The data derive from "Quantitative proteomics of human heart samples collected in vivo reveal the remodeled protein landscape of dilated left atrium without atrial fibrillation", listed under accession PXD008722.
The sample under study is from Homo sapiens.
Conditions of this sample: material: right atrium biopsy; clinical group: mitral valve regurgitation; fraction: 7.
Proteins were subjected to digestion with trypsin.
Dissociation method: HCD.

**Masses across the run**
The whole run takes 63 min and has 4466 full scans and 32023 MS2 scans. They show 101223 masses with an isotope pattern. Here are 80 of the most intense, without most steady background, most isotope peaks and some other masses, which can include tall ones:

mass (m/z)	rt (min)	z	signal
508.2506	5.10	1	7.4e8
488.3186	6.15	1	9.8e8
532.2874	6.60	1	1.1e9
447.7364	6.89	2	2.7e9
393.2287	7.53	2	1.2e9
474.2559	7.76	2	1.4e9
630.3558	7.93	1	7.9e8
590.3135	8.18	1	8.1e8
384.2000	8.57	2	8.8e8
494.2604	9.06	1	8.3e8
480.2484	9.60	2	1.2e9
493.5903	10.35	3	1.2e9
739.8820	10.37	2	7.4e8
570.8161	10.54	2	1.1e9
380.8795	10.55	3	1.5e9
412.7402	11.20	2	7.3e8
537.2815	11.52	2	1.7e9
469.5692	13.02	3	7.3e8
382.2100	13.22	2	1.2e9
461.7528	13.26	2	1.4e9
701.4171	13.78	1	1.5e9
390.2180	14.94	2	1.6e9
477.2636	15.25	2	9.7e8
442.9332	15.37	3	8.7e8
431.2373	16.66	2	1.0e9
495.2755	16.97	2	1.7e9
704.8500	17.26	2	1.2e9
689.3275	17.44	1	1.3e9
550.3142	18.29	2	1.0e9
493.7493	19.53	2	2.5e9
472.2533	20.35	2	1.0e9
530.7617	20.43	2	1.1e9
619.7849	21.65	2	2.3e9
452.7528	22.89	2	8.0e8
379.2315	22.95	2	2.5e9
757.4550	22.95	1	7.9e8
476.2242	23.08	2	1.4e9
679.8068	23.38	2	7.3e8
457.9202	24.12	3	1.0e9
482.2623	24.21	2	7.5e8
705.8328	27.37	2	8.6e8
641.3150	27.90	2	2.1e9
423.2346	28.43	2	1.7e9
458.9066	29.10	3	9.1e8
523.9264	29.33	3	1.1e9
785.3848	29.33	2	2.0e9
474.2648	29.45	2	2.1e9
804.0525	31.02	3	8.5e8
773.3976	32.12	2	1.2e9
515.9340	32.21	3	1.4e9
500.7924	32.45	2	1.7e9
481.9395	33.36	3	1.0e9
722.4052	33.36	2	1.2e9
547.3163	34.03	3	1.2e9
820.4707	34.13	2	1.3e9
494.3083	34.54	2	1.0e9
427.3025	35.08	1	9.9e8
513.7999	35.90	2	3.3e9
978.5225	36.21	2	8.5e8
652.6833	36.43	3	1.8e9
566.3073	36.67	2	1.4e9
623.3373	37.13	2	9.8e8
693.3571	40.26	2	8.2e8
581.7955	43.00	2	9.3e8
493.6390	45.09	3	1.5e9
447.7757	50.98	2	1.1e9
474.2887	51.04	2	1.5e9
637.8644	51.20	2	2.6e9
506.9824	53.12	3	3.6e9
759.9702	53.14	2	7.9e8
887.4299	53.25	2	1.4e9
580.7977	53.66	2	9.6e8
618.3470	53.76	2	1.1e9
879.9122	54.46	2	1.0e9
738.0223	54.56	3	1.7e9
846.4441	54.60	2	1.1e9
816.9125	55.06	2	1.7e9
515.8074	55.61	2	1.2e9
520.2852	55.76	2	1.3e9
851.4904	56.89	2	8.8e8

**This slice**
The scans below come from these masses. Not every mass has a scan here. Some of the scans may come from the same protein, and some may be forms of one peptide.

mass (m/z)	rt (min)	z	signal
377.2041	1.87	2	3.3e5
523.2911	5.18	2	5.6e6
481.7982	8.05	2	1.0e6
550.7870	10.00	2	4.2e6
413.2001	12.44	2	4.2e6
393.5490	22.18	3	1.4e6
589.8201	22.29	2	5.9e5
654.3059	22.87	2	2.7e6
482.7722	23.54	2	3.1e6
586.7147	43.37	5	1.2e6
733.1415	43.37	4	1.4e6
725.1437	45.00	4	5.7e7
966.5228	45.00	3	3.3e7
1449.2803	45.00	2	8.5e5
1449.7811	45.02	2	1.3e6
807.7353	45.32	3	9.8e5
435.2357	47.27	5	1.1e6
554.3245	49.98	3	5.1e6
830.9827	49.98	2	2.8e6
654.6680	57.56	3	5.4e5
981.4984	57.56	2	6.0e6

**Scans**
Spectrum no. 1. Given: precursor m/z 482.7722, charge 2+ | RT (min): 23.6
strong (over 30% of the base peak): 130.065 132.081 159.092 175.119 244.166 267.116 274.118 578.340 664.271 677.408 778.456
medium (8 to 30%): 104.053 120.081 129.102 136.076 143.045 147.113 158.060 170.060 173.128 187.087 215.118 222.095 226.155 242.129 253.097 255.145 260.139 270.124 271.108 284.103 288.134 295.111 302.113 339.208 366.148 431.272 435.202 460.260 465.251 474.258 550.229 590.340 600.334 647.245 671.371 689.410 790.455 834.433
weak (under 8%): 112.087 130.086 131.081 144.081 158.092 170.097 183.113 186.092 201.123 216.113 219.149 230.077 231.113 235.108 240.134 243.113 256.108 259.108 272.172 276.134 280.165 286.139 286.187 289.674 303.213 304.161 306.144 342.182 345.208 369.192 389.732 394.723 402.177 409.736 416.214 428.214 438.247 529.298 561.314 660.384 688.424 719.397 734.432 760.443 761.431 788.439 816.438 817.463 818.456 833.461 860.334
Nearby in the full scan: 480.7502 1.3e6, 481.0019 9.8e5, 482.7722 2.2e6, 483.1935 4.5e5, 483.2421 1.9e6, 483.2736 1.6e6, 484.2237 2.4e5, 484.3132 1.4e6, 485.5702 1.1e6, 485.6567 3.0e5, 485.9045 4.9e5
Possible identities:
  WTVFQKR - very high, 99%
Fragment ions: {"112.087": "immonium R-NH3", "120.081": "immonium F", "158.092": "y1-NH3", "159.092": "immonium W", "175.119": "y1", "260.139": "a2", "270.124": "b2-H2O", "286.187": "y2-NH3", "288.134": "b2", "289.674": "y4^2", "303.213": "y2", "339.208": "y5^2", "369.192": "b3-H2O", "389.732": "y6^2", "431.272": "y3", "474.258": "precursor-NH3^2", "561.314": "y4-NH3", "578.340": "y4", "660.384": "y5-NH3", "677.408": "y5", "760.443": "y6-H2O", "761.431": "y6-NH3", "778.456": "y6"}
Probably co-isolated: MYAALGDPK (2+), giving y1 147.113, y2 244.166, b2 295.111, b3 366.148, y4 416.214, y5 529.298, y6 600.334, y7 671.371, y8 834.433

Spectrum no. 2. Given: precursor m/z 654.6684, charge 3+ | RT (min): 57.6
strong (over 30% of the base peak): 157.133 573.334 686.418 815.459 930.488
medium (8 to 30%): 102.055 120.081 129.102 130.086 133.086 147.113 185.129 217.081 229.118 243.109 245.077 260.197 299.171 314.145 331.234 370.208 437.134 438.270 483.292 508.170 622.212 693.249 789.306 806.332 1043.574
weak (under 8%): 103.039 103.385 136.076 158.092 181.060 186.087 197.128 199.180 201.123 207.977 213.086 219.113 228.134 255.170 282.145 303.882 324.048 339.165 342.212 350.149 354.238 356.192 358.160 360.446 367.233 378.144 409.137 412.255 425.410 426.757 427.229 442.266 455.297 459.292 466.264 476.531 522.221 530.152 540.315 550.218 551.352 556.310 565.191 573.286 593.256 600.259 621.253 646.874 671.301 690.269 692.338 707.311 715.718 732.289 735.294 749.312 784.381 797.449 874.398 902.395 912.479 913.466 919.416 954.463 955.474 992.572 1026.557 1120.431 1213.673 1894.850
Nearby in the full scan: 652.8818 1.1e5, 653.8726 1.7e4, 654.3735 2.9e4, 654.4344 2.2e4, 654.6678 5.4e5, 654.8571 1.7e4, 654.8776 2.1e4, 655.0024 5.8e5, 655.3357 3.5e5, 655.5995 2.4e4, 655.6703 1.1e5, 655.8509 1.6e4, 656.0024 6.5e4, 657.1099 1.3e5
Possible identities:
  ALNALC[Trioxidation]DGLIDELNQALK - high, 85%
Fragment ions: {"102.055": "immonium E", "129.102": "y1-H2O", "130.086": "y1-NH3", "147.113": "y1", "157.133": "a2", "158.092": "internal NA-CO", "185.129": "b2", "186.087": "internal NA", "201.123": "internal ID-CO", "217.081": "internal DE-CO", "228.134": "internal LN", "229.118": "internal ID", "243.109": "internal NQ", "245.077": "internal DE", "260.197": "y2", "282.145": "b3-NH3", "299.171": "b3", "314.145": "internal NQA", "324.048": "internal C[Trioxidation]DG", "331.234": "y3", "342.212": "a4", "356.192": "internal LNQ", "358.160": "internal IDE", "370.208": "b4", "412.255": "internal LNAL", "427.229": "internal LNQA", "437.134": "internal LC[Trioxidation]DG", "442.266": "y4-NH3", "455.297": "a5", "459.292": "y4", "466.264": "b5-NH3", "483.292": "b5", "556.310": "y5-NH3", "573.334": "y5", "686.418": "y6", "732.289": "b7-NH3", "749.312": "b7", "789.306": "b8-NH3", "797.449": "y7-H2O", "806.332": "b8", "815.459": "y7", "902.395": "b9-NH3", "912.479": "y8-H2O", "913.466": "y8-NH3", "919.416": "b9", "930.488": "y8", "1043.574": "y9", "1213.673": "y11"}

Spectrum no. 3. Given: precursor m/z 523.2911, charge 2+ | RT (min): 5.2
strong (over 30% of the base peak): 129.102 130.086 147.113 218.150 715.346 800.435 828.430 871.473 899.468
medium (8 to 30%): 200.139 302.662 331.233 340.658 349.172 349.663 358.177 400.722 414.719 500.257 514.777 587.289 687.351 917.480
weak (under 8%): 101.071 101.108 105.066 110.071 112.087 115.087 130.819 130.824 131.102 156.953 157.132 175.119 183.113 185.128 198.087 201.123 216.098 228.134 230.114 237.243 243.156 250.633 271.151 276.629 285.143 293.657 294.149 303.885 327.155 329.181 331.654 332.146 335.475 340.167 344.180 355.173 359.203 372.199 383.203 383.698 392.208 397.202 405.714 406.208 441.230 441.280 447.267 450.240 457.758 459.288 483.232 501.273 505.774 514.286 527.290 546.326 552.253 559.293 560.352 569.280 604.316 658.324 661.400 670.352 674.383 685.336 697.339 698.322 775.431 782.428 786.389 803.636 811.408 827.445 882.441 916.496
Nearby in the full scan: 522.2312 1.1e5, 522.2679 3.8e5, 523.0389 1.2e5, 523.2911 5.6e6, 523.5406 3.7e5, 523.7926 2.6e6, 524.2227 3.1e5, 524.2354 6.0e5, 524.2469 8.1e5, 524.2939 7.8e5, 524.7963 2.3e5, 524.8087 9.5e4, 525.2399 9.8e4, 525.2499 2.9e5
Possible identities:
  GGRTQSQLAK - very high, 99%
Fragment ions: {"101.071": "immonium Q", "101.108": "immonium K", "112.087": "immonium R-NH3", "129.102": "y1-H2O", "130.086": "y1-NH3", "147.113": "y1", "157.132": "internal LA-CO", "185.128": "internal LA", "198.087": "internal QS-H2O", "200.139": "y2-H2O", "201.123": "y2-NH3", "216.098": "internal QS", "218.150": "y2", "230.114": "internal TQ", "243.156": "a3", "250.633": "b5^2", "271.151": "b3", "285.143": "b6-H2O^2", "294.149": "b6^2", "329.181": "y6-NH3^2", "331.233": "y3", "349.172": "b7-H2O^2", "349.663": "b7-NH3^2", "355.173": "b4-NH3", "358.177": "b7^2", "372.199": "b4", "405.714": "b8-H2O^2", "406.208": "b8-NH3^2", "414.719": "b8^2", "441.230": "b9-H2O^2", "441.280": "y4-H2O", "450.240": "b9^2", "457.758": "y8-NH3^2", "459.288": "y4", "483.232": "b5-NH3", "500.257": "b5", "514.286": "precursor-H2O^2", "514.777": "precursor-NH3^2", "546.326": "y5", "559.293": "a6", "569.280": "b6-H2O", "587.289": "b6", "674.383": "y6", "687.351": "a7", "697.339": "b7-H2O", "698.322": "b7-NH3", "715.346": "b7", "775.431": "y7", "800.435": "a8", "811.408": "b8-NH3", "828.430": "b8", "871.473": "a9", "882.441": "b9-NH3", "899.468": "b9"}

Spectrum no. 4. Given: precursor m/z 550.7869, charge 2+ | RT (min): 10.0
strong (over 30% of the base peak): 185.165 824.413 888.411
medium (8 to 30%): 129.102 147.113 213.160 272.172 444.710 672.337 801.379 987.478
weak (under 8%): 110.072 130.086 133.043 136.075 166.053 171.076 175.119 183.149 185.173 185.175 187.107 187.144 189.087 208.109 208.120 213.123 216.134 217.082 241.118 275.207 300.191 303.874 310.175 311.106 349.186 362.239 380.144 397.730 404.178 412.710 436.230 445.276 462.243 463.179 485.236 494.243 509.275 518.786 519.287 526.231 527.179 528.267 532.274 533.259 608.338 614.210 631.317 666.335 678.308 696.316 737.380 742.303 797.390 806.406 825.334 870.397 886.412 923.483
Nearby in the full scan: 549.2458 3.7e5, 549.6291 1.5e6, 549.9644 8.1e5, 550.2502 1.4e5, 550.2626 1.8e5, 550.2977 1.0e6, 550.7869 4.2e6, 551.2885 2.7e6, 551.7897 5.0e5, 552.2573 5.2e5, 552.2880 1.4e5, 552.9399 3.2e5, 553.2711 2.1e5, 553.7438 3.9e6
Possible identities:
  LVSEYM[Oxidation]SKK - very high, 99%
Fragment ions: {"129.102": "y1-H2O", "130.086": "y1-NH3", "136.075": "immonium Y", "147.113": "y1", "185.165": "a2", "187.107": "internal VS", "189.087": "internal SE-CO", "213.160": "b2", "216.134": "internal SK", "217.082": "internal SE", "275.207": "y2", "300.191": "b3", "311.106": "internal YM[Oxidation]", "362.239": "y3", "380.144": "internal SEY", "412.710": "y7-CH4SO^2", "444.710": "y7^2", "445.276": "y4-CH4SO", "462.243": "y8-CH4SO^2", "485.236": "y8-H2O^2", "494.243": "y8^2", "509.275": "y4", "518.786": "precursor-CH4SO^2", "519.287": "precursor-CH4SO^2 M+1", "526.231": "internal YM[Oxidation]SK", "527.179": "internal SEYM[Oxidation]", "608.338": "y5-CH4SO", "672.337": "y5", "737.380": "y6-CH4SO", "801.379": "y6", "824.413": "y7-CH4SO", "870.397": "y7-H2O", "888.411": "y7", "923.483": "y8-CH4SO", "987.478": "y8"}

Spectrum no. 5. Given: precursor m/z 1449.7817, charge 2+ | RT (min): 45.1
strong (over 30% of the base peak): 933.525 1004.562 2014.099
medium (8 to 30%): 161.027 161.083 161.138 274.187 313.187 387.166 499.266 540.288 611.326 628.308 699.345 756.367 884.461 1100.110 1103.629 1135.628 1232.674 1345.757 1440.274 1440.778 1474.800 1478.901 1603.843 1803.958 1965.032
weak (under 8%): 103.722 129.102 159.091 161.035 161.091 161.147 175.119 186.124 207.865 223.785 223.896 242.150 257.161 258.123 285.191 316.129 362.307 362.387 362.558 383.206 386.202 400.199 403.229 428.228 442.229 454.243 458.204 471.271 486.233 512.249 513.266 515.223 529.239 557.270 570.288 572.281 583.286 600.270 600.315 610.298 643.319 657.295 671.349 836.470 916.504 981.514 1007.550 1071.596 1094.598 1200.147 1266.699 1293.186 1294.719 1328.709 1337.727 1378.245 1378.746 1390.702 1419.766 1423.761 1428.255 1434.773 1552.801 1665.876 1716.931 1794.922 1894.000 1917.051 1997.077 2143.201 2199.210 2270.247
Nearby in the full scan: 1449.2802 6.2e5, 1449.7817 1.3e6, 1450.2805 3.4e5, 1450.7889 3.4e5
Possible identities:
  AAVAWEAGKPLSIEEIEVAPPKAHEVR via the M+1 peak - very high, 99%
Fragment ions: {"159.091": "immonium W", "175.119": "y1", "186.124": "internal GK", "242.150": "b3", "257.161": "y2-NH3", "258.123": "internal AW", "274.187": "y2", "285.191": "a4", "313.187": "b4", "316.129": "internal WE", "386.202": "y3-NH3", "387.166": "internal AWE", "403.229": "y3", "428.228": "internal AVAW", "458.204": "internal AWEA", "471.271": "a5", "486.233": "internal VAWE", "499.266": "b5", "540.288": "y4", "600.315": "a6", "610.298": "b6-H2O", "611.326": "y5", "628.308": "b6", "671.349": "a7", "699.345": "b7", "756.367": "b8", "836.470": "y7", "884.461": "b9", "916.504": "y8-NH3", "933.525": "y8", "981.514": "b10", "1004.562": "y9", "1007.550": "y18^2", "1071.596": "y19^2", "1094.598": "b11", "1100.110": "y20^2", "1103.629": "y10", "1135.628": "y21^2", "1200.147": "y22^2", "1232.674": "y11", "1293.186": "y23^2", "1294.719": "b13", "1328.709": "y24^2", "1345.757": "y12", "1378.245": "y25^2", "1378.746": "y25^2 M+1", "1423.761": "b14", "1440.274": "precursor-H2O^2", "1440.778": "precursor-NH3^2", "1474.800": "y13", "1552.801": "b15", "1603.843": "y14", "1665.876": "b16", "1716.931": "y15", "1794.922": "b17", "1803.958": "y16", "1894.000": "b18", "1917.051": "y17", "1965.032": "b19", "1997.077": "y18-NH3", "2014.099": "y18", "2199.210": "y20", "2270.247": "y21"}

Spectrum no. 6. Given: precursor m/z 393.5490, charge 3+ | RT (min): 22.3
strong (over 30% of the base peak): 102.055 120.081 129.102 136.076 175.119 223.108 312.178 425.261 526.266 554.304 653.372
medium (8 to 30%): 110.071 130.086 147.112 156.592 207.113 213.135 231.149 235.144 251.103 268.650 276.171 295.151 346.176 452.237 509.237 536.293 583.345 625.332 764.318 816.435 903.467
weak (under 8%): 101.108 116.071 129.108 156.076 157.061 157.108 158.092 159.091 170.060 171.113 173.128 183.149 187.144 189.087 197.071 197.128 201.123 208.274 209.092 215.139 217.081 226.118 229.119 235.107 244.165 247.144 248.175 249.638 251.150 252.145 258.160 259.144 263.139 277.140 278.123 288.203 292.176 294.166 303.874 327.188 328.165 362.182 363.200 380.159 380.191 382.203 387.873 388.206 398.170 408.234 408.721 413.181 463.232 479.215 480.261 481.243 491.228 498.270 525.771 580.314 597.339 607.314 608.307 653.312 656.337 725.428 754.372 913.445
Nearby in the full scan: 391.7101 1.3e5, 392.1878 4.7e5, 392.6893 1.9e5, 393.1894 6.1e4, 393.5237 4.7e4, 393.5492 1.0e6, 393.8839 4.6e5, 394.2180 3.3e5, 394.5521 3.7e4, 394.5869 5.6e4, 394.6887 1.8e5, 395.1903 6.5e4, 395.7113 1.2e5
Possible identities:
  KFSYVELHR - very high, 99%
Fragment ions: {"101.108": "a1", "102.055": "immonium E", "110.071": "immonium H", "120.081": "immonium F", "136.076": "immonium Y", "156.592": "y2^2", "157.108": "y1-H2O", "158.092": "y1-NH3", "175.119": "y1", "201.123": "internal VE-CO", "207.113": "internal FS-CO", "213.135": "y3^2", "223.108": "internal SY-CO", "229.119": "internal VE", "235.107": "internal FS", "235.144": "internal YV-CO", "248.175": "a2", "251.103": "internal SY", "251.150": "internal LH", "258.160": "b2-H2O", "259.144": "b2-NH3", "263.139": "internal YV", "268.650": "y4-H2O^2", "276.171": "b2", "294.166": "y2-H2O", "295.151": "y2-NH3", "312.178": "y2", "327.188": "y5^2", "346.176": "b3-NH3", "362.182": "internal ELH-H2O", "363.200": "b3", "380.159": "internal FSY-H2O", "380.191": "internal ELH", "387.873": "precursor-NH3^3", "398.170": "internal FSY", "408.234": "y3-NH3", "408.721": "y6^2", "425.261": "y3", "452.237": "y7^2", "479.215": "internal SYVE", "498.270": "a4", "509.237": "b4-NH3", "525.771": "y8^2", "526.266": "b4", "536.293": "y4-H2O", "554.304": "y4", "597.339": "a5", "608.307": "b5-NH3", "625.332": "b5", "653.372": "y5", "754.372": "b6", "816.435": "y6", "903.467": "y7"}

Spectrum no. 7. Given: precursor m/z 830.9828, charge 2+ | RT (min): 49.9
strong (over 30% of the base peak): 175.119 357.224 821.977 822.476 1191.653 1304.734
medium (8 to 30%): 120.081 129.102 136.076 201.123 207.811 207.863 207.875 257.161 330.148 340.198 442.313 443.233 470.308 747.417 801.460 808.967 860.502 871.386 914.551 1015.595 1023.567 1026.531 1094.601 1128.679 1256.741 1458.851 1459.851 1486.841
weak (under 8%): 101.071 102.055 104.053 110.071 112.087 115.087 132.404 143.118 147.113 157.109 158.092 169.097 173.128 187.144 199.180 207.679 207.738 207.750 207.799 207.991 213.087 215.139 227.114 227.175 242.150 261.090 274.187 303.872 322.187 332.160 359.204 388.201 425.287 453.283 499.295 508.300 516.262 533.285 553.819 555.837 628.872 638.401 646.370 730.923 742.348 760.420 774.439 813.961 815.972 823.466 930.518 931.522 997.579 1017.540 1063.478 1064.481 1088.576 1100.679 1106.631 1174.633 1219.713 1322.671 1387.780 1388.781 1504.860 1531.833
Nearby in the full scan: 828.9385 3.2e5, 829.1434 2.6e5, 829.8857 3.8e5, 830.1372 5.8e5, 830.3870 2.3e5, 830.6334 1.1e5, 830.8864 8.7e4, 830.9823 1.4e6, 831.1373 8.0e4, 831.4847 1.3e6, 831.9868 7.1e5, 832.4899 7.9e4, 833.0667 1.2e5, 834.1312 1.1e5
Possible identities:
  ISRLPAYLTIQMVR - very high, 99%
Fragment ions: {"101.071": "immonium Q", "104.053": "immonium M", "112.087": "immonium R-NH3", "136.076": "immonium Y", "157.109": "y1-H2O", "158.092": "y1-NH3", "169.097": "internal PA", "173.128": "a2", "175.119": "y1", "187.144": "internal LT-CO", "201.123": "b2", "215.139": "internal LT", "242.150": "internal IQ", "257.161": "y2-NH3", "274.187": "y2", "332.160": "internal PAY", "340.198": "b3-NH3", "357.224": "b3", "388.201": "y3-NH3", "442.313": "a4", "453.283": "b4-NH3", "470.308": "b4", "499.295": "b9-H2O^2", "508.300": "b9^2", "516.262": "y4-NH3", "533.285": "y4", "555.837": "b10-H2O^2", "628.872": "b11^2", "638.401": "b6", "646.370": "y5", "730.923": "y12^2", "747.417": "y6", "774.439": "y13^2", "801.460": "b7", "821.977": "precursor-H2O^2", "822.476": "precursor-H2O^2 M+1", "860.502": "y7", "914.551": "b8", "997.579": "b9-H2O", "1015.595": "b9", "1023.567": "y8", "1094.601": "y9", "1100.679": "a10", "1128.679": "b10", "1174.633": "y10-NH3", "1191.653": "y10", "1256.741": "b11", "1304.734": "y11", "1387.780": "b12", "1388.781": "b12 M+1", "1458.851": "a13", "1459.851": "a13 M+1", "1486.841": "b13"}

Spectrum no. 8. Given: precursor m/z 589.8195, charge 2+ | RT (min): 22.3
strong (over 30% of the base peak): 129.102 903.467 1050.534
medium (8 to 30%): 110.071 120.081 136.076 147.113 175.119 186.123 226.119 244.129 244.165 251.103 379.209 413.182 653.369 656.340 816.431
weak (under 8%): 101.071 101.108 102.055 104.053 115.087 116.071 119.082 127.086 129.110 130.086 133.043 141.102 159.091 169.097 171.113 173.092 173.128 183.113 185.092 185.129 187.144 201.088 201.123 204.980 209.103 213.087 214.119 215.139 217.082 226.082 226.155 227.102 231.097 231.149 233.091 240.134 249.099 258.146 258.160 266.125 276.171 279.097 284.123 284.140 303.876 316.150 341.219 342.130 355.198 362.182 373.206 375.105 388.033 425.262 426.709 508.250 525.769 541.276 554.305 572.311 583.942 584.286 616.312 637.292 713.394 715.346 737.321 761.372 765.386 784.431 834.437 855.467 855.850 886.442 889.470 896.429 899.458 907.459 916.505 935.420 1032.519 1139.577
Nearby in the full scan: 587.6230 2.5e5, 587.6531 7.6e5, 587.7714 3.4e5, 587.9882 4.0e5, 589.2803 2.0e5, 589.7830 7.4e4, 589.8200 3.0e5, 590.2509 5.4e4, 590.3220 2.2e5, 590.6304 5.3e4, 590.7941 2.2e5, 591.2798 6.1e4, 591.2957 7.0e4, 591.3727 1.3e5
Same neutral mass as scan 6, in a different charge state and at about the same time. Recurring here: that scan's b2, y1, y3, y4, y5, y6, y7 and y8^2.
Possible identities:
  KFSYVELHR - very high, 99%
Fragment ions: {"101.108": "a1", "102.055": "immonium E", "110.071": "immonium H", "120.081": "immonium F", "136.076": "immonium Y", "175.119": "y1", "258.160": "b2-H2O", "276.171": "b2", "425.262": "y3", "508.250": "b4-H2O", "525.769": "y8^2", "554.305": "y4", "653.369": "y5", "816.431": "y6", "886.442": "y7-NH3", "903.467": "y7", "1032.519": "y8-H2O", "1050.534": "y8"}

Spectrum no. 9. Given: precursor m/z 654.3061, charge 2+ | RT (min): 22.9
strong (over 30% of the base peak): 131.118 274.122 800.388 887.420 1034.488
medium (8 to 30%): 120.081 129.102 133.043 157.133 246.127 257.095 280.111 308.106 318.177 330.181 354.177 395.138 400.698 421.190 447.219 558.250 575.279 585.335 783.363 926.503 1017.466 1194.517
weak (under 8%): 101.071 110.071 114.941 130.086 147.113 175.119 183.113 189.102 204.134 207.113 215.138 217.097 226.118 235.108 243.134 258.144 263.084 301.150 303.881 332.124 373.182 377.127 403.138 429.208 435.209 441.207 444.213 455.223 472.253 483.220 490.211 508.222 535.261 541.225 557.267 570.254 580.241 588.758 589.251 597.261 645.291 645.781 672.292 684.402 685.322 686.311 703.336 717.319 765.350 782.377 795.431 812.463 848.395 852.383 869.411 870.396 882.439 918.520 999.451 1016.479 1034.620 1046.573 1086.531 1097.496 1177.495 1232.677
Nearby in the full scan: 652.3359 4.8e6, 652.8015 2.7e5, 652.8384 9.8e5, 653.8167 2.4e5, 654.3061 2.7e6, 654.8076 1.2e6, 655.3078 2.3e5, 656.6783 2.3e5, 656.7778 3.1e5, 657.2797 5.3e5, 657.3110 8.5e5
Possible identities:
  IC[Carbamidomethyl]FSPQQENGK - very high, 99%
Fragment ions: {"101.071": "immonium Q", "120.081": "immonium F", "129.102": "y1-H2O", "130.086": "y1-NH3", "133.043": "immonium C(cam)", "147.113": "y1", "204.134": "y2", "207.113": "internal FS-CO", "217.097": "internal FS-H2O", "226.118": "internal PQ", "235.108": "internal FS", "246.127": "a2", "274.122": "b2", "280.111": "internal C[Carbamidomethyl]F-CO", "301.150": "y3-NH3", "308.106": "internal C[Carbamidomethyl]F", "318.177": "y3", "354.177": "internal PQQ", "377.127": "internal C[Carbamidomethyl]FS-H2O", "395.138": "internal C[Carbamidomethyl]FS", "400.698": "y7^2", "421.190": "b3", "429.208": "y4-H2O", "435.209": "y8-H2O^2", "441.207": "internal SPQQ", "444.213": "y8^2", "447.219": "y4", "483.220": "internal PQQE", "490.211": "b4-H2O", "508.222": "b4", "557.267": "y5-H2O", "558.250": "y5-NH3", "575.279": "y5", "588.758": "y10-H2O^2", "589.251": "y10-NH3^2", "597.261": "internal PQQEN", "685.322": "y6-H2O", "686.311": "y6-NH3", "703.336": "y6", "782.377": "y7-H2O", "783.363": "y7-NH3", "800.388": "y7", "869.411": "y8-H2O", "870.396": "y8-NH3", "887.420": "y8", "1016.479": "y9-H2O", "1017.466": "y9-NH3", "1034.488": "y9", "1177.495": "y10-NH3", "1194.517": "y10"}

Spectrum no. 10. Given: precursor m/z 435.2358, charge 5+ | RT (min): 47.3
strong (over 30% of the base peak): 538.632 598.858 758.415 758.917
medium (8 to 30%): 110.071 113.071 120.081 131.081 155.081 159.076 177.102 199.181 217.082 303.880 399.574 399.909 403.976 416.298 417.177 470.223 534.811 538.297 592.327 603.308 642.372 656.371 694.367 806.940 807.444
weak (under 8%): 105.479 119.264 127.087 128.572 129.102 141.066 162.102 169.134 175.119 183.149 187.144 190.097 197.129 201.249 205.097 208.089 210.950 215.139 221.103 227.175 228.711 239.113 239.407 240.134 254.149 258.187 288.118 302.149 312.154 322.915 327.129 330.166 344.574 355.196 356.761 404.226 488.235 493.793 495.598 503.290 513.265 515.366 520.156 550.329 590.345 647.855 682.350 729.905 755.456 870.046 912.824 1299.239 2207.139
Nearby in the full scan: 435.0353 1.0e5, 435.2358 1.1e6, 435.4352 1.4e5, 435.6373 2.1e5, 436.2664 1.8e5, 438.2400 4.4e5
Possible identities:
  GTITDAPGFDPLRDAEVLRK via the M+1 peak - very high, 99%
Fragment ions: {"120.081": "immonium F", "127.087": "internal PG-CO", "129.102": "y1-H2O", "131.081": "a2", "141.066": "b2-H2O", "155.081": "internal PG", "159.076": "b2", "177.102": "internal GF-CO", "187.144": "internal TI-CO", "197.129": "internal TI-H2O", "205.097": "internal GF", "215.139": "internal TI", "217.082": "internal TD", "254.149": "b3-H2O", "258.187": "y4^2", "288.118": "internal TDA", "302.149": "internal PGF", "312.154": "internal ITD-H2O", "330.166": "internal ITD", "355.196": "b4-H2O", "399.574": "y10^3", "399.909": "y10^3 M+1", "416.298": "y3", "417.177": "internal PGFD", "470.223": "b5-H2O", "488.235": "b5", "493.793": "y8^2", "515.366": "y4", "538.297": "y14^3", "538.632": "y14^3 M+1", "550.329": "y9^2", "590.345": "y10-NH3^2", "598.858": "y10^2", "647.855": "y11-NH3^2", "656.371": "y11^2", "682.350": "internal PLRDAE", "729.905": "y12^2", "758.415": "y13^2", "758.917": "y13^2 M+1", "806.940": "y14^2", "807.444": "y14^2 M+1"}

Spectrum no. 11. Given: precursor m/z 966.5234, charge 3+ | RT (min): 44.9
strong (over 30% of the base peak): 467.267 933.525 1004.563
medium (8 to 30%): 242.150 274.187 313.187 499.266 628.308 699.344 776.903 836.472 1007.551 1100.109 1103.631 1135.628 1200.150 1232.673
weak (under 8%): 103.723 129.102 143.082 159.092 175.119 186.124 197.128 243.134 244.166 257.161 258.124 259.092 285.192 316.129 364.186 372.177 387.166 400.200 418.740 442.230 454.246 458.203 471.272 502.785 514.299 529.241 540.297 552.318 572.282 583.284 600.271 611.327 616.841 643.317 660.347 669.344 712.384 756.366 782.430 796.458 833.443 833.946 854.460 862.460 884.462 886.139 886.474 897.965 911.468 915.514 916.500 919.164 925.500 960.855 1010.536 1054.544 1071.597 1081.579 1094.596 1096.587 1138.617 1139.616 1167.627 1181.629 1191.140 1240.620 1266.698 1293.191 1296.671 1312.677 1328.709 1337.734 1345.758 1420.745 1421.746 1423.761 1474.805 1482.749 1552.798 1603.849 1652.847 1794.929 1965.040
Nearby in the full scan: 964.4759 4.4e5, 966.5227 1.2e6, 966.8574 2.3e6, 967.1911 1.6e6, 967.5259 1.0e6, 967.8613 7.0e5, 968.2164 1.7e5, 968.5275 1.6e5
Possible identities:
  AAVAWEAGKPLSIEEIEVAPPKAHEVR - very high, 99%
Fragment ions: {"143.082": "b2", "159.092": "immonium W", "175.119": "y1", "186.124": "internal GK", "242.150": "b3", "243.134": "internal IE", "257.161": "y2-NH3", "258.124": "internal AW", "259.092": "internal EE", "274.187": "y2", "285.192": "a4", "313.187": "b4", "316.129": "internal WE", "372.177": "internal IEE", "387.166": "internal AWE", "418.740": "y7^2", "458.203": "internal AWEA", "467.267": "y8^2", "471.272": "a5", "499.266": "b5", "502.785": "y9^2", "552.318": "y10^2", "611.327": "y5", "616.841": "y11^2", "628.308": "b6", "660.347": "internal PPKAHE", "669.344": "internal PLSIEE", "699.344": "b7", "712.384": "b14^2", "756.366": "b8", "776.903": "b15^2", "833.443": "b16^2", "833.946": "b16^2 M+1", "836.472": "y7", "884.462": "b9", "886.139": "y24^3", "886.474": "y24^3 M+1", "897.965": "b17^2", "915.514": "y8-H2O", "916.500": "y8-NH3", "919.164": "y25^3", "933.525": "y8", "960.855": "precursor-NH3^3", "1004.563": "y9", "1007.551": "y18^2", "1071.597": "y19^2", "1094.596": "b11", "1100.109": "y20^2", "1103.631": "y10", "1135.628": "y21^2", "1181.629": "b12", "1191.140": "y22-H2O^2", "1200.150": "y22^2", "1232.673": "y11", "1293.191": "y23^2", "1312.677": "b25^2", "1328.709": "y24^2", "1345.758": "y12", "1423.761": "b14", "1474.805": "y13", "1552.798": "b15", "1603.849": "y14", "1794.929": "b17", "1965.040": "b19"}

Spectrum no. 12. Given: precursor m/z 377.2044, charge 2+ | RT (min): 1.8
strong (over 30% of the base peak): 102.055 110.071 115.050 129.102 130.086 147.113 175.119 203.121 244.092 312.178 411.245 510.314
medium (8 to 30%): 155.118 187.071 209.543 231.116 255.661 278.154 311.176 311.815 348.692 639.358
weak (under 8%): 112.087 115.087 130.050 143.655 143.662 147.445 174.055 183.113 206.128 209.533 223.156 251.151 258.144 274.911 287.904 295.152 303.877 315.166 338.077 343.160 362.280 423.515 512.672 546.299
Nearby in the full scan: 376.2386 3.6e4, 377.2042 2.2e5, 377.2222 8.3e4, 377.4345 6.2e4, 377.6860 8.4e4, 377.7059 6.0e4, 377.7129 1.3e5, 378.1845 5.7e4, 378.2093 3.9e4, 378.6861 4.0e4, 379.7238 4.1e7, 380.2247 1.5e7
Possible identities:
  GGEVVHR - very high, 99%
Fragment ions: {"102.055": "immonium E", "110.071": "immonium H", "112.087": "immonium R-NH3", "115.050": "b2", "175.119": "y1", "187.071": "internal GE", "244.092": "b3", "255.661": "y4^2", "295.152": "y2-NH3", "311.176": "y5-H2O^2", "312.178": "y2", "315.166": "a4", "343.160": "b4", "348.692": "y6^2", "411.245": "y3", "510.314": "y4", "639.358": "y5"}

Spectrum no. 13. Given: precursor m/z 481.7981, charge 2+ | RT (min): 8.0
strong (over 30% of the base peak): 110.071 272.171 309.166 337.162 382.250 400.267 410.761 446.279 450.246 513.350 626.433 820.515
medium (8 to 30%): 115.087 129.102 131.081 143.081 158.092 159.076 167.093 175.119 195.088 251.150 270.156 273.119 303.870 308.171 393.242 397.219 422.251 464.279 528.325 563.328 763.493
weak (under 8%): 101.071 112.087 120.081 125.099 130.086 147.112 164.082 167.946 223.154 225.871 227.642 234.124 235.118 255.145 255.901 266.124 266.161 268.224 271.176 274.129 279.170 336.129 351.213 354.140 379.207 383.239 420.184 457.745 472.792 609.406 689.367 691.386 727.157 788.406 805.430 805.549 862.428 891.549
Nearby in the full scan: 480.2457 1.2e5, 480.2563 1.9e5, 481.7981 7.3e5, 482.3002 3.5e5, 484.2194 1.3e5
Possible identities:
  AAGHLLKPR - very high, 99%
Fragment ions: {"110.071": "immonium H", "112.087": "immonium R-NH3", "115.087": "a2", "143.081": "b2", "158.092": "y1-NH3", "167.093": "internal GH-CO", "175.119": "y1", "195.088": "internal GH", "223.154": "internal HL-CO", "251.150": "internal HL", "255.145": "y2-NH3", "266.124": "internal AGH", "272.171": "y2", "308.171": "internal GHL", "309.166": "a4", "337.162": "b4", "379.207": "internal AGHL", "382.250": "y6^2", "383.239": "y3-NH3", "400.267": "y3", "410.761": "y7^2", "422.251": "a5", "446.279": "y8^2", "450.246": "b5", "472.792": "precursor-H2O^2", "513.350": "y4", "563.328": "b6", "609.406": "y5-NH3", "626.433": "y5", "763.493": "y6", "820.515": "y7", "891.549": "y8"}

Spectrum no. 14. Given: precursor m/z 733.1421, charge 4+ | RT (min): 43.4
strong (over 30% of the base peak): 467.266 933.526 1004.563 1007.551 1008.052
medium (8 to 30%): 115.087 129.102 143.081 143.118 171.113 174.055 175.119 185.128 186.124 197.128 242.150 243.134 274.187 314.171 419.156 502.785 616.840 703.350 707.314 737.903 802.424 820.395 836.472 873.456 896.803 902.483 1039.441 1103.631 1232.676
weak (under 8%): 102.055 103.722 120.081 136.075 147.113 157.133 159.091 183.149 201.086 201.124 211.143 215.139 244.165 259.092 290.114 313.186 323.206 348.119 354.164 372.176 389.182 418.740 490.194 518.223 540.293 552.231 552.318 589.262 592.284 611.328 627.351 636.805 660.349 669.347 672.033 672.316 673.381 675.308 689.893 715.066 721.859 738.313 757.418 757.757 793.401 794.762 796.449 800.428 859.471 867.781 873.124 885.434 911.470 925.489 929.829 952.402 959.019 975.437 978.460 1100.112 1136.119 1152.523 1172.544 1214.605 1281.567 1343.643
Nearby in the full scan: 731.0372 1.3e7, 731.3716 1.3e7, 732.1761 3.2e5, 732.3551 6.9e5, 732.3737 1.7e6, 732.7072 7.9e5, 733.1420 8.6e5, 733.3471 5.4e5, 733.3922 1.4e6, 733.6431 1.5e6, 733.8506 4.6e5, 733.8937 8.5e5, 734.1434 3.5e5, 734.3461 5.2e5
Relative to scan 11, this peptide measures about 31.99 Da heavier. Shared peaks include that scan's y9, y9^2, y10, y10^2, y11, y11^2, y18^2 and y20^2. Moved by the same mass, divided by the ion's charge: that scan's y24^3 to 896.803, y25^3 to 929.829.
Possible identities:
  AAVAW[Dioxidation]EAGKPLSIEEIEVAPPKAHEVR - high, 85%
Fragment ions: {"102.055": "immonium E", "115.087": "a2", "143.081": "b2", "143.118": "internal AV-CO", "159.091": "immonium W", "171.113": "internal AV", "175.119": "y1", "183.149": "internal PL-CO", "186.124": "internal GK", "201.086": "internal EA", "201.124": "internal LS", "211.143": "internal PL", "215.139": "internal IE-CO", "242.150": "b3", "243.134": "internal IE", "259.092": "internal EE", "274.187": "y2", "290.114": "internal AW[Dioxidation]", "313.186": "b4", "323.206": "internal PPK", "348.119": "internal W[Dioxidation]E", "354.164": "internal IEE-H2O", "372.176": "internal IEE", "389.182": "internal VAW[Dioxidation]", "418.740": "y7^2", "419.156": "internal AW[Dioxidation]E", "467.266": "y8^2", "490.194": "internal AW[Dioxidation]EA", "502.785": "y9^2", "518.223": "internal VAW[Dioxidation]E", "540.293": "y4", "552.318": "y10^2", "611.328": "y5", "616.840": "y11^2", "660.349": "internal PPKAHE", "669.347": "internal PLSIEE", "672.033": "y18^3", "673.381": "y12^2", "737.903": "y13^2", "757.418": "y21^3", "757.757": "y21^3 M+1", "800.428": "y22^3", "802.424": "y14^2", "836.472": "y7", "873.124": "y23^3", "873.456": "y23^3 M+1", "896.803": "y24^3", "902.483": "y16^2", "929.829": "y25^3", "933.526": "y8", "959.019": "y17^2", "1004.563": "y9", "1007.551": "y18^2", "1008.052": "y18^2 M+1", "1100.112": "y20^2", "1103.631": "y10", "1232.676": "y11"}

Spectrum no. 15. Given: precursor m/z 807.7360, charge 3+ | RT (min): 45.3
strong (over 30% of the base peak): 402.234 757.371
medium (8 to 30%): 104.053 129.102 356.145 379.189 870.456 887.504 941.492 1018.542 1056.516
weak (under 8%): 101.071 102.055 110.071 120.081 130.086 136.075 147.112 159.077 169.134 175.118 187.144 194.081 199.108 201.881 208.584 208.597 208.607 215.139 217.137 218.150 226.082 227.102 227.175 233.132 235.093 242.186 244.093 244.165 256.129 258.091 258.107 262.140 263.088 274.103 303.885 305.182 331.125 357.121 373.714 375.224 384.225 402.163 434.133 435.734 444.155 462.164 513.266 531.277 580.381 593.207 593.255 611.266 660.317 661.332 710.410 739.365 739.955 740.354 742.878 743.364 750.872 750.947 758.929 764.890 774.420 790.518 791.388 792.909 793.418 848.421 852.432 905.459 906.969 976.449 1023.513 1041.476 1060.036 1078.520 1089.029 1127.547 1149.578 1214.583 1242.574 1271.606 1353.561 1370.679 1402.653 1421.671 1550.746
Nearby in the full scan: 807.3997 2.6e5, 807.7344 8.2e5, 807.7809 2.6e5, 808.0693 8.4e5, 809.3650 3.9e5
Possible identities:
  IKNGM[Oxidation]TLLMMGSADALPEEPSAK via the M+1 peak - very high, 99%
Fragment ions: {"102.055": "immonium E", "104.053": "immonium M", "129.102": "y1-H2O", "130.086": "y1-NH3", "147.112": "y1", "159.077": "internal SA", "187.144": "internal TL-CO", "199.108": "internal PE-CO", "215.139": "internal TL", "218.150": "y2", "227.102": "internal PE", "227.175": "internal LL", "235.093": "internal MM-CO", "242.186": "b2", "256.129": "internal PSA", "258.107": "internal ADA", "263.088": "internal MM", "274.103": "internal SAD", "305.182": "y3", "331.125": "internal GSAD", "356.145": "internal PEE", "379.189": "y7^2", "384.225": "y4-H2O", "402.234": "y4", "435.734": "y8^2", "513.266": "y5-H2O", "531.277": "y5", "611.266": "internal PEEPSA", "660.317": "y6", "661.332": "b6", "739.365": "y7-H2O", "740.354": "b14^2", "757.371": "y7", "774.420": "b7", "870.456": "y8", "887.504": "b8", "941.492": "y9", "1018.542": "b9", "1056.516": "y10", "1127.547": "y11", "1149.578": "b10", "1214.583": "y12", "1271.606": "y13", "1402.653": "y14", "1550.746": "b15"}

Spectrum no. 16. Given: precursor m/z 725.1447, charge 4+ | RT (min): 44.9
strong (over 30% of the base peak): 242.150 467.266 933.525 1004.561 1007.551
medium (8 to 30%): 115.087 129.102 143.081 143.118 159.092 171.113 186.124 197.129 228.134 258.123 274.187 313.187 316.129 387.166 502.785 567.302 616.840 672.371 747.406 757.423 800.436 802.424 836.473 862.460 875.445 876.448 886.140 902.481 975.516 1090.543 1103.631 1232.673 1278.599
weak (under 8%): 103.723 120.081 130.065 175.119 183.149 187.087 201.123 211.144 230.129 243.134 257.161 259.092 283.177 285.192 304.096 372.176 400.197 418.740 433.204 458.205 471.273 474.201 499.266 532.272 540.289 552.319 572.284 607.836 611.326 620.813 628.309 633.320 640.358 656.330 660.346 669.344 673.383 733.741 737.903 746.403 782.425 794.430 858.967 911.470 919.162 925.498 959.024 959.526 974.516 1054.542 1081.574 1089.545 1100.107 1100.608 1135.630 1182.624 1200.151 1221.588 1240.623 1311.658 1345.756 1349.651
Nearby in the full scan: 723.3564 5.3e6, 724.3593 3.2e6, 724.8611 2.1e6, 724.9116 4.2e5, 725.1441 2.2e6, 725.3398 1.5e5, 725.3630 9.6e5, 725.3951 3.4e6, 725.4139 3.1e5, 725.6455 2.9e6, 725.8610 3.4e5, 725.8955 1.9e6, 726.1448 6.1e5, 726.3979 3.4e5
Same neutral mass as scan 11, in a different charge state and at about the same time. Shared peaks include scan 11's y11^2, y12, y18^2, y20^2, y21^2, y22^2, y24^3 and y25^3.
Possible identities:
  AAVAWEAGKPLSIEEIEVAPPKAHEVR - very high, 99%
Fragment ions: {"115.087": "a2", "143.081": "b2", "159.092": "immonium W", "175.119": "y1", "183.149": "internal PL-CO", "186.124": "internal GK", "201.123": "internal LS", "211.144": "internal PL", "230.129": "internal AW-CO", "242.150": "b3", "243.134": "internal IE", "257.161": "y2-NH3", "258.123": "internal AW", "259.092": "internal EE", "274.187": "y2", "283.177": "internal GKP", "285.192": "a4", "313.187": "b4", "316.129": "internal WE", "372.176": "internal IEE", "387.166": "internal AWE", "418.740": "y7^2", "458.205": "internal AWEA", "467.266": "y8^2", "471.273": "a5", "499.266": "b5", "502.785": "y9^2", "540.289": "y4", "552.319": "y10^2", "607.836": "y11-H2O^2", "611.326": "y5", "616.840": "y11^2", "628.309": "b6", "660.346": "internal PPKAHE", "669.344": "internal PLSIEE", "673.383": "y12^2", "733.741": "y20^3", "737.903": "y13^2", "757.423": "y21^3", "800.436": "y22^3", "802.424": "y14^2", "836.473": "y7", "858.967": "y15^2", "862.460": "y23^3", "886.140": "y24^3", "902.481": "y16^2", "919.162": "y25^3", "933.525": "y8", "959.024": "y17^2", "959.526": "y17^2 M+1", "1004.561": "y9", "1007.551": "y18^2", "1100.107": "y20^2", "1100.608": "y20^2 M+1", "1103.631": "y10", "1135.630": "y21^2", "1200.151": "y22^2", "1232.673": "y11", "1345.756": "y12"}
Probably co-isolated: VAGMDVELTVEER (2+), giving b2 171.113, b3 228.134, y3 433.204, b5 474.201, y4 532.272, y5 633.320, y6 746.403, y7 875.445, y8 974.516, y9 1089.545

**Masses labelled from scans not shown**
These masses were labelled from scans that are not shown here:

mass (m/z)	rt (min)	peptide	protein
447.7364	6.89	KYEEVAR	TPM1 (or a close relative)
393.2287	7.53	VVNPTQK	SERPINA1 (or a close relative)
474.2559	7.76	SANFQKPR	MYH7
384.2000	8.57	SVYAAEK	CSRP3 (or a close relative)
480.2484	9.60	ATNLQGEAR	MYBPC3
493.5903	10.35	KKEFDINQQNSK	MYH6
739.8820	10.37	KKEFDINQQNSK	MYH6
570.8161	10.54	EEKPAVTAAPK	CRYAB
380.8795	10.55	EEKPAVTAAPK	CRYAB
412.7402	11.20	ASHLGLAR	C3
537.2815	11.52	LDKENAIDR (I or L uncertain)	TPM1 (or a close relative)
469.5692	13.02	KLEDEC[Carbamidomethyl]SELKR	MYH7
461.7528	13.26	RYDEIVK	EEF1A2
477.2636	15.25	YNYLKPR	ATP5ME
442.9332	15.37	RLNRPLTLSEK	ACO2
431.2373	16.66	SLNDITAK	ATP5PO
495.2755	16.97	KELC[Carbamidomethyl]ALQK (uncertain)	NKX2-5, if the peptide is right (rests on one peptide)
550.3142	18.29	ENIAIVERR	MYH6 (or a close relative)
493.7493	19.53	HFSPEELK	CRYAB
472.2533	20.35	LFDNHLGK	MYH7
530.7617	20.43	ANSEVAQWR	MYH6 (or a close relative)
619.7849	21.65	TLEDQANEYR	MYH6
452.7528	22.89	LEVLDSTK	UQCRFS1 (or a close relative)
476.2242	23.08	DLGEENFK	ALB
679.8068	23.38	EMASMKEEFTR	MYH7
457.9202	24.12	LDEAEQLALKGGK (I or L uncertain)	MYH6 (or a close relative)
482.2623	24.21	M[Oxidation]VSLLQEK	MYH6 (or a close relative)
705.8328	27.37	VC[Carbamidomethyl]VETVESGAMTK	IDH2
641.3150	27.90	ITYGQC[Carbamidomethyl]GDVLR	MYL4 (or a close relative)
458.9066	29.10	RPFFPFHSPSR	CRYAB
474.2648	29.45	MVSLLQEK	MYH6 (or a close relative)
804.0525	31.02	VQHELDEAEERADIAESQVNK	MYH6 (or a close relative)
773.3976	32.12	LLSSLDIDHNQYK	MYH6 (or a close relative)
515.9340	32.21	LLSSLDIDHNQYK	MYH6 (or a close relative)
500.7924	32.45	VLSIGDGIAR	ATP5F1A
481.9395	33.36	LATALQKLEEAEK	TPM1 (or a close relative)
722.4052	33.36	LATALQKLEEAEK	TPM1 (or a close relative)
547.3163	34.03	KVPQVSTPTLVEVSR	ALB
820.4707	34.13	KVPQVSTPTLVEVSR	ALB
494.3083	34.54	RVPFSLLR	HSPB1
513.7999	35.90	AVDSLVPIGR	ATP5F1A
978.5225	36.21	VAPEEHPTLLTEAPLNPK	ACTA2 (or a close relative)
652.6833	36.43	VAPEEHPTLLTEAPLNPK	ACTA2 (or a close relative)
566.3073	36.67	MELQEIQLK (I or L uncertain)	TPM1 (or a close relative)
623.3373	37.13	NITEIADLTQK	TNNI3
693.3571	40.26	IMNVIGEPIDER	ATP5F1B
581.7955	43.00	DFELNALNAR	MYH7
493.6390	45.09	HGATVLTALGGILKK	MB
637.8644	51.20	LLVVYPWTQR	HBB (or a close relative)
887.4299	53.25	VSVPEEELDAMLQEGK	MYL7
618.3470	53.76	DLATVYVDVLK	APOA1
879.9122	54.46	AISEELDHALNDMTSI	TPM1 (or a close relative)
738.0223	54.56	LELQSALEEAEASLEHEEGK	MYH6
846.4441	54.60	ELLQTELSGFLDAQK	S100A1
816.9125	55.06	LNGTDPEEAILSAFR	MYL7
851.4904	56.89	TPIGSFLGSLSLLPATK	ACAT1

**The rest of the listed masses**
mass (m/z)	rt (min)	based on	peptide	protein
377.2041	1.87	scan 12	GGEVVHR	PPTC7
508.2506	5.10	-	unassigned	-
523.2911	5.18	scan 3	GGRTQSQLAK	GCDH
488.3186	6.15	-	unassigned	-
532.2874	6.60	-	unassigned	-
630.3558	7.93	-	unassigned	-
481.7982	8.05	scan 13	AAGHLLKPR	METTL26
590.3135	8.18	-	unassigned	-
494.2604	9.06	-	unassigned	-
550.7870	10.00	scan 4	LVSEYM[Oxidation]SKK	ADH5
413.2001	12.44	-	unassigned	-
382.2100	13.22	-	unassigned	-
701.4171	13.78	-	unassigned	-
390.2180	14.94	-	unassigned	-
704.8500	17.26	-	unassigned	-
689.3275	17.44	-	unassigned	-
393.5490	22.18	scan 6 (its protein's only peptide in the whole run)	KFSYVELHR	SLC25A40 (rests on one peptide)
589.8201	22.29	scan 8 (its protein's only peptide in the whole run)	KFSYVELHR	SLC25A40 (rests on one peptide)
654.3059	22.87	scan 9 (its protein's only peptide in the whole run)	IC[Carbamidomethyl]FSPQQENGK	CORIN (rests on one peptide)
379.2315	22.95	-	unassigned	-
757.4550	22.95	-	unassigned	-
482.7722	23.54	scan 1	WTVFQKR	FGG (or a close relative)
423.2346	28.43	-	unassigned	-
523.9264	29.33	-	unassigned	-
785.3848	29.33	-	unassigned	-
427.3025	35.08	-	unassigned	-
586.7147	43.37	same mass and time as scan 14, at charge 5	AAVAW[Dioxidation]EAGKPLSIEEIEVAPPKAHEVR	ADH5
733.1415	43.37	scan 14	AAVAW[Dioxidation]EAGKPLSIEEIEVAPPKAHEVR	ADH5
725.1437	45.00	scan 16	AAVAWEAGKPLSIEEIEVAPPKAHEVR	ADH5
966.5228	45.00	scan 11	AAVAWEAGKPLSIEEIEVAPPKAHEVR	ADH5
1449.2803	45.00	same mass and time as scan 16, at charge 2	AAVAWEAGKPLSIEEIEVAPPKAHEVR	ADH5
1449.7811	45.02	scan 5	AAVAWEAGKPLSIEEIEVAPPKAHEVR via the M+1 peak	ADH5
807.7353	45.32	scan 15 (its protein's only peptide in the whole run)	IKNGM[Oxidation]TLLMMGSADALPEEPSAK via the M+1 peak	USP14 (rests on one peptide)
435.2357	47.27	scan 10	GTITDAPGFDPLRDAEVLRK via the M+1 peak	ANXA11
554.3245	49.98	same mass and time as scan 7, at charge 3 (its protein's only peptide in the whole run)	ISRLPAYLTIQMVR	USP14 (rests on one peptide)
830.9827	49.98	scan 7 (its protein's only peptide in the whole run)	ISRLPAYLTIQMVR	USP14 (rests on one peptide)
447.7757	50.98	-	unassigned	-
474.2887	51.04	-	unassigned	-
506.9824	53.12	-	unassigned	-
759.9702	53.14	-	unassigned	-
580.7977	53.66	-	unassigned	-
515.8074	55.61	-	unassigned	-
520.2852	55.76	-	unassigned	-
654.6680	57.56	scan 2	ALNALC[Trioxidation]DGLIDELNQALK	ECHS1
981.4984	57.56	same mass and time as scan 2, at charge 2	ALNALC[Trioxidation]DGLIDELNQALK	ECHS1

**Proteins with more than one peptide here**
- Scans 4, 5, 11, 14 and 16: 2 peptides of Alcohol dehydrogenase class-3 (ADH5, P11766). These scans cover residues 10-36 and 331-339 of its 374 residues.
- Scans 7 and 15: 2 peptides of Ubiquitin carboxyl-terminal hydrolase 14 (USP14, P54578). These scans cover residues 63-85 and 317-330 of its 494 residues.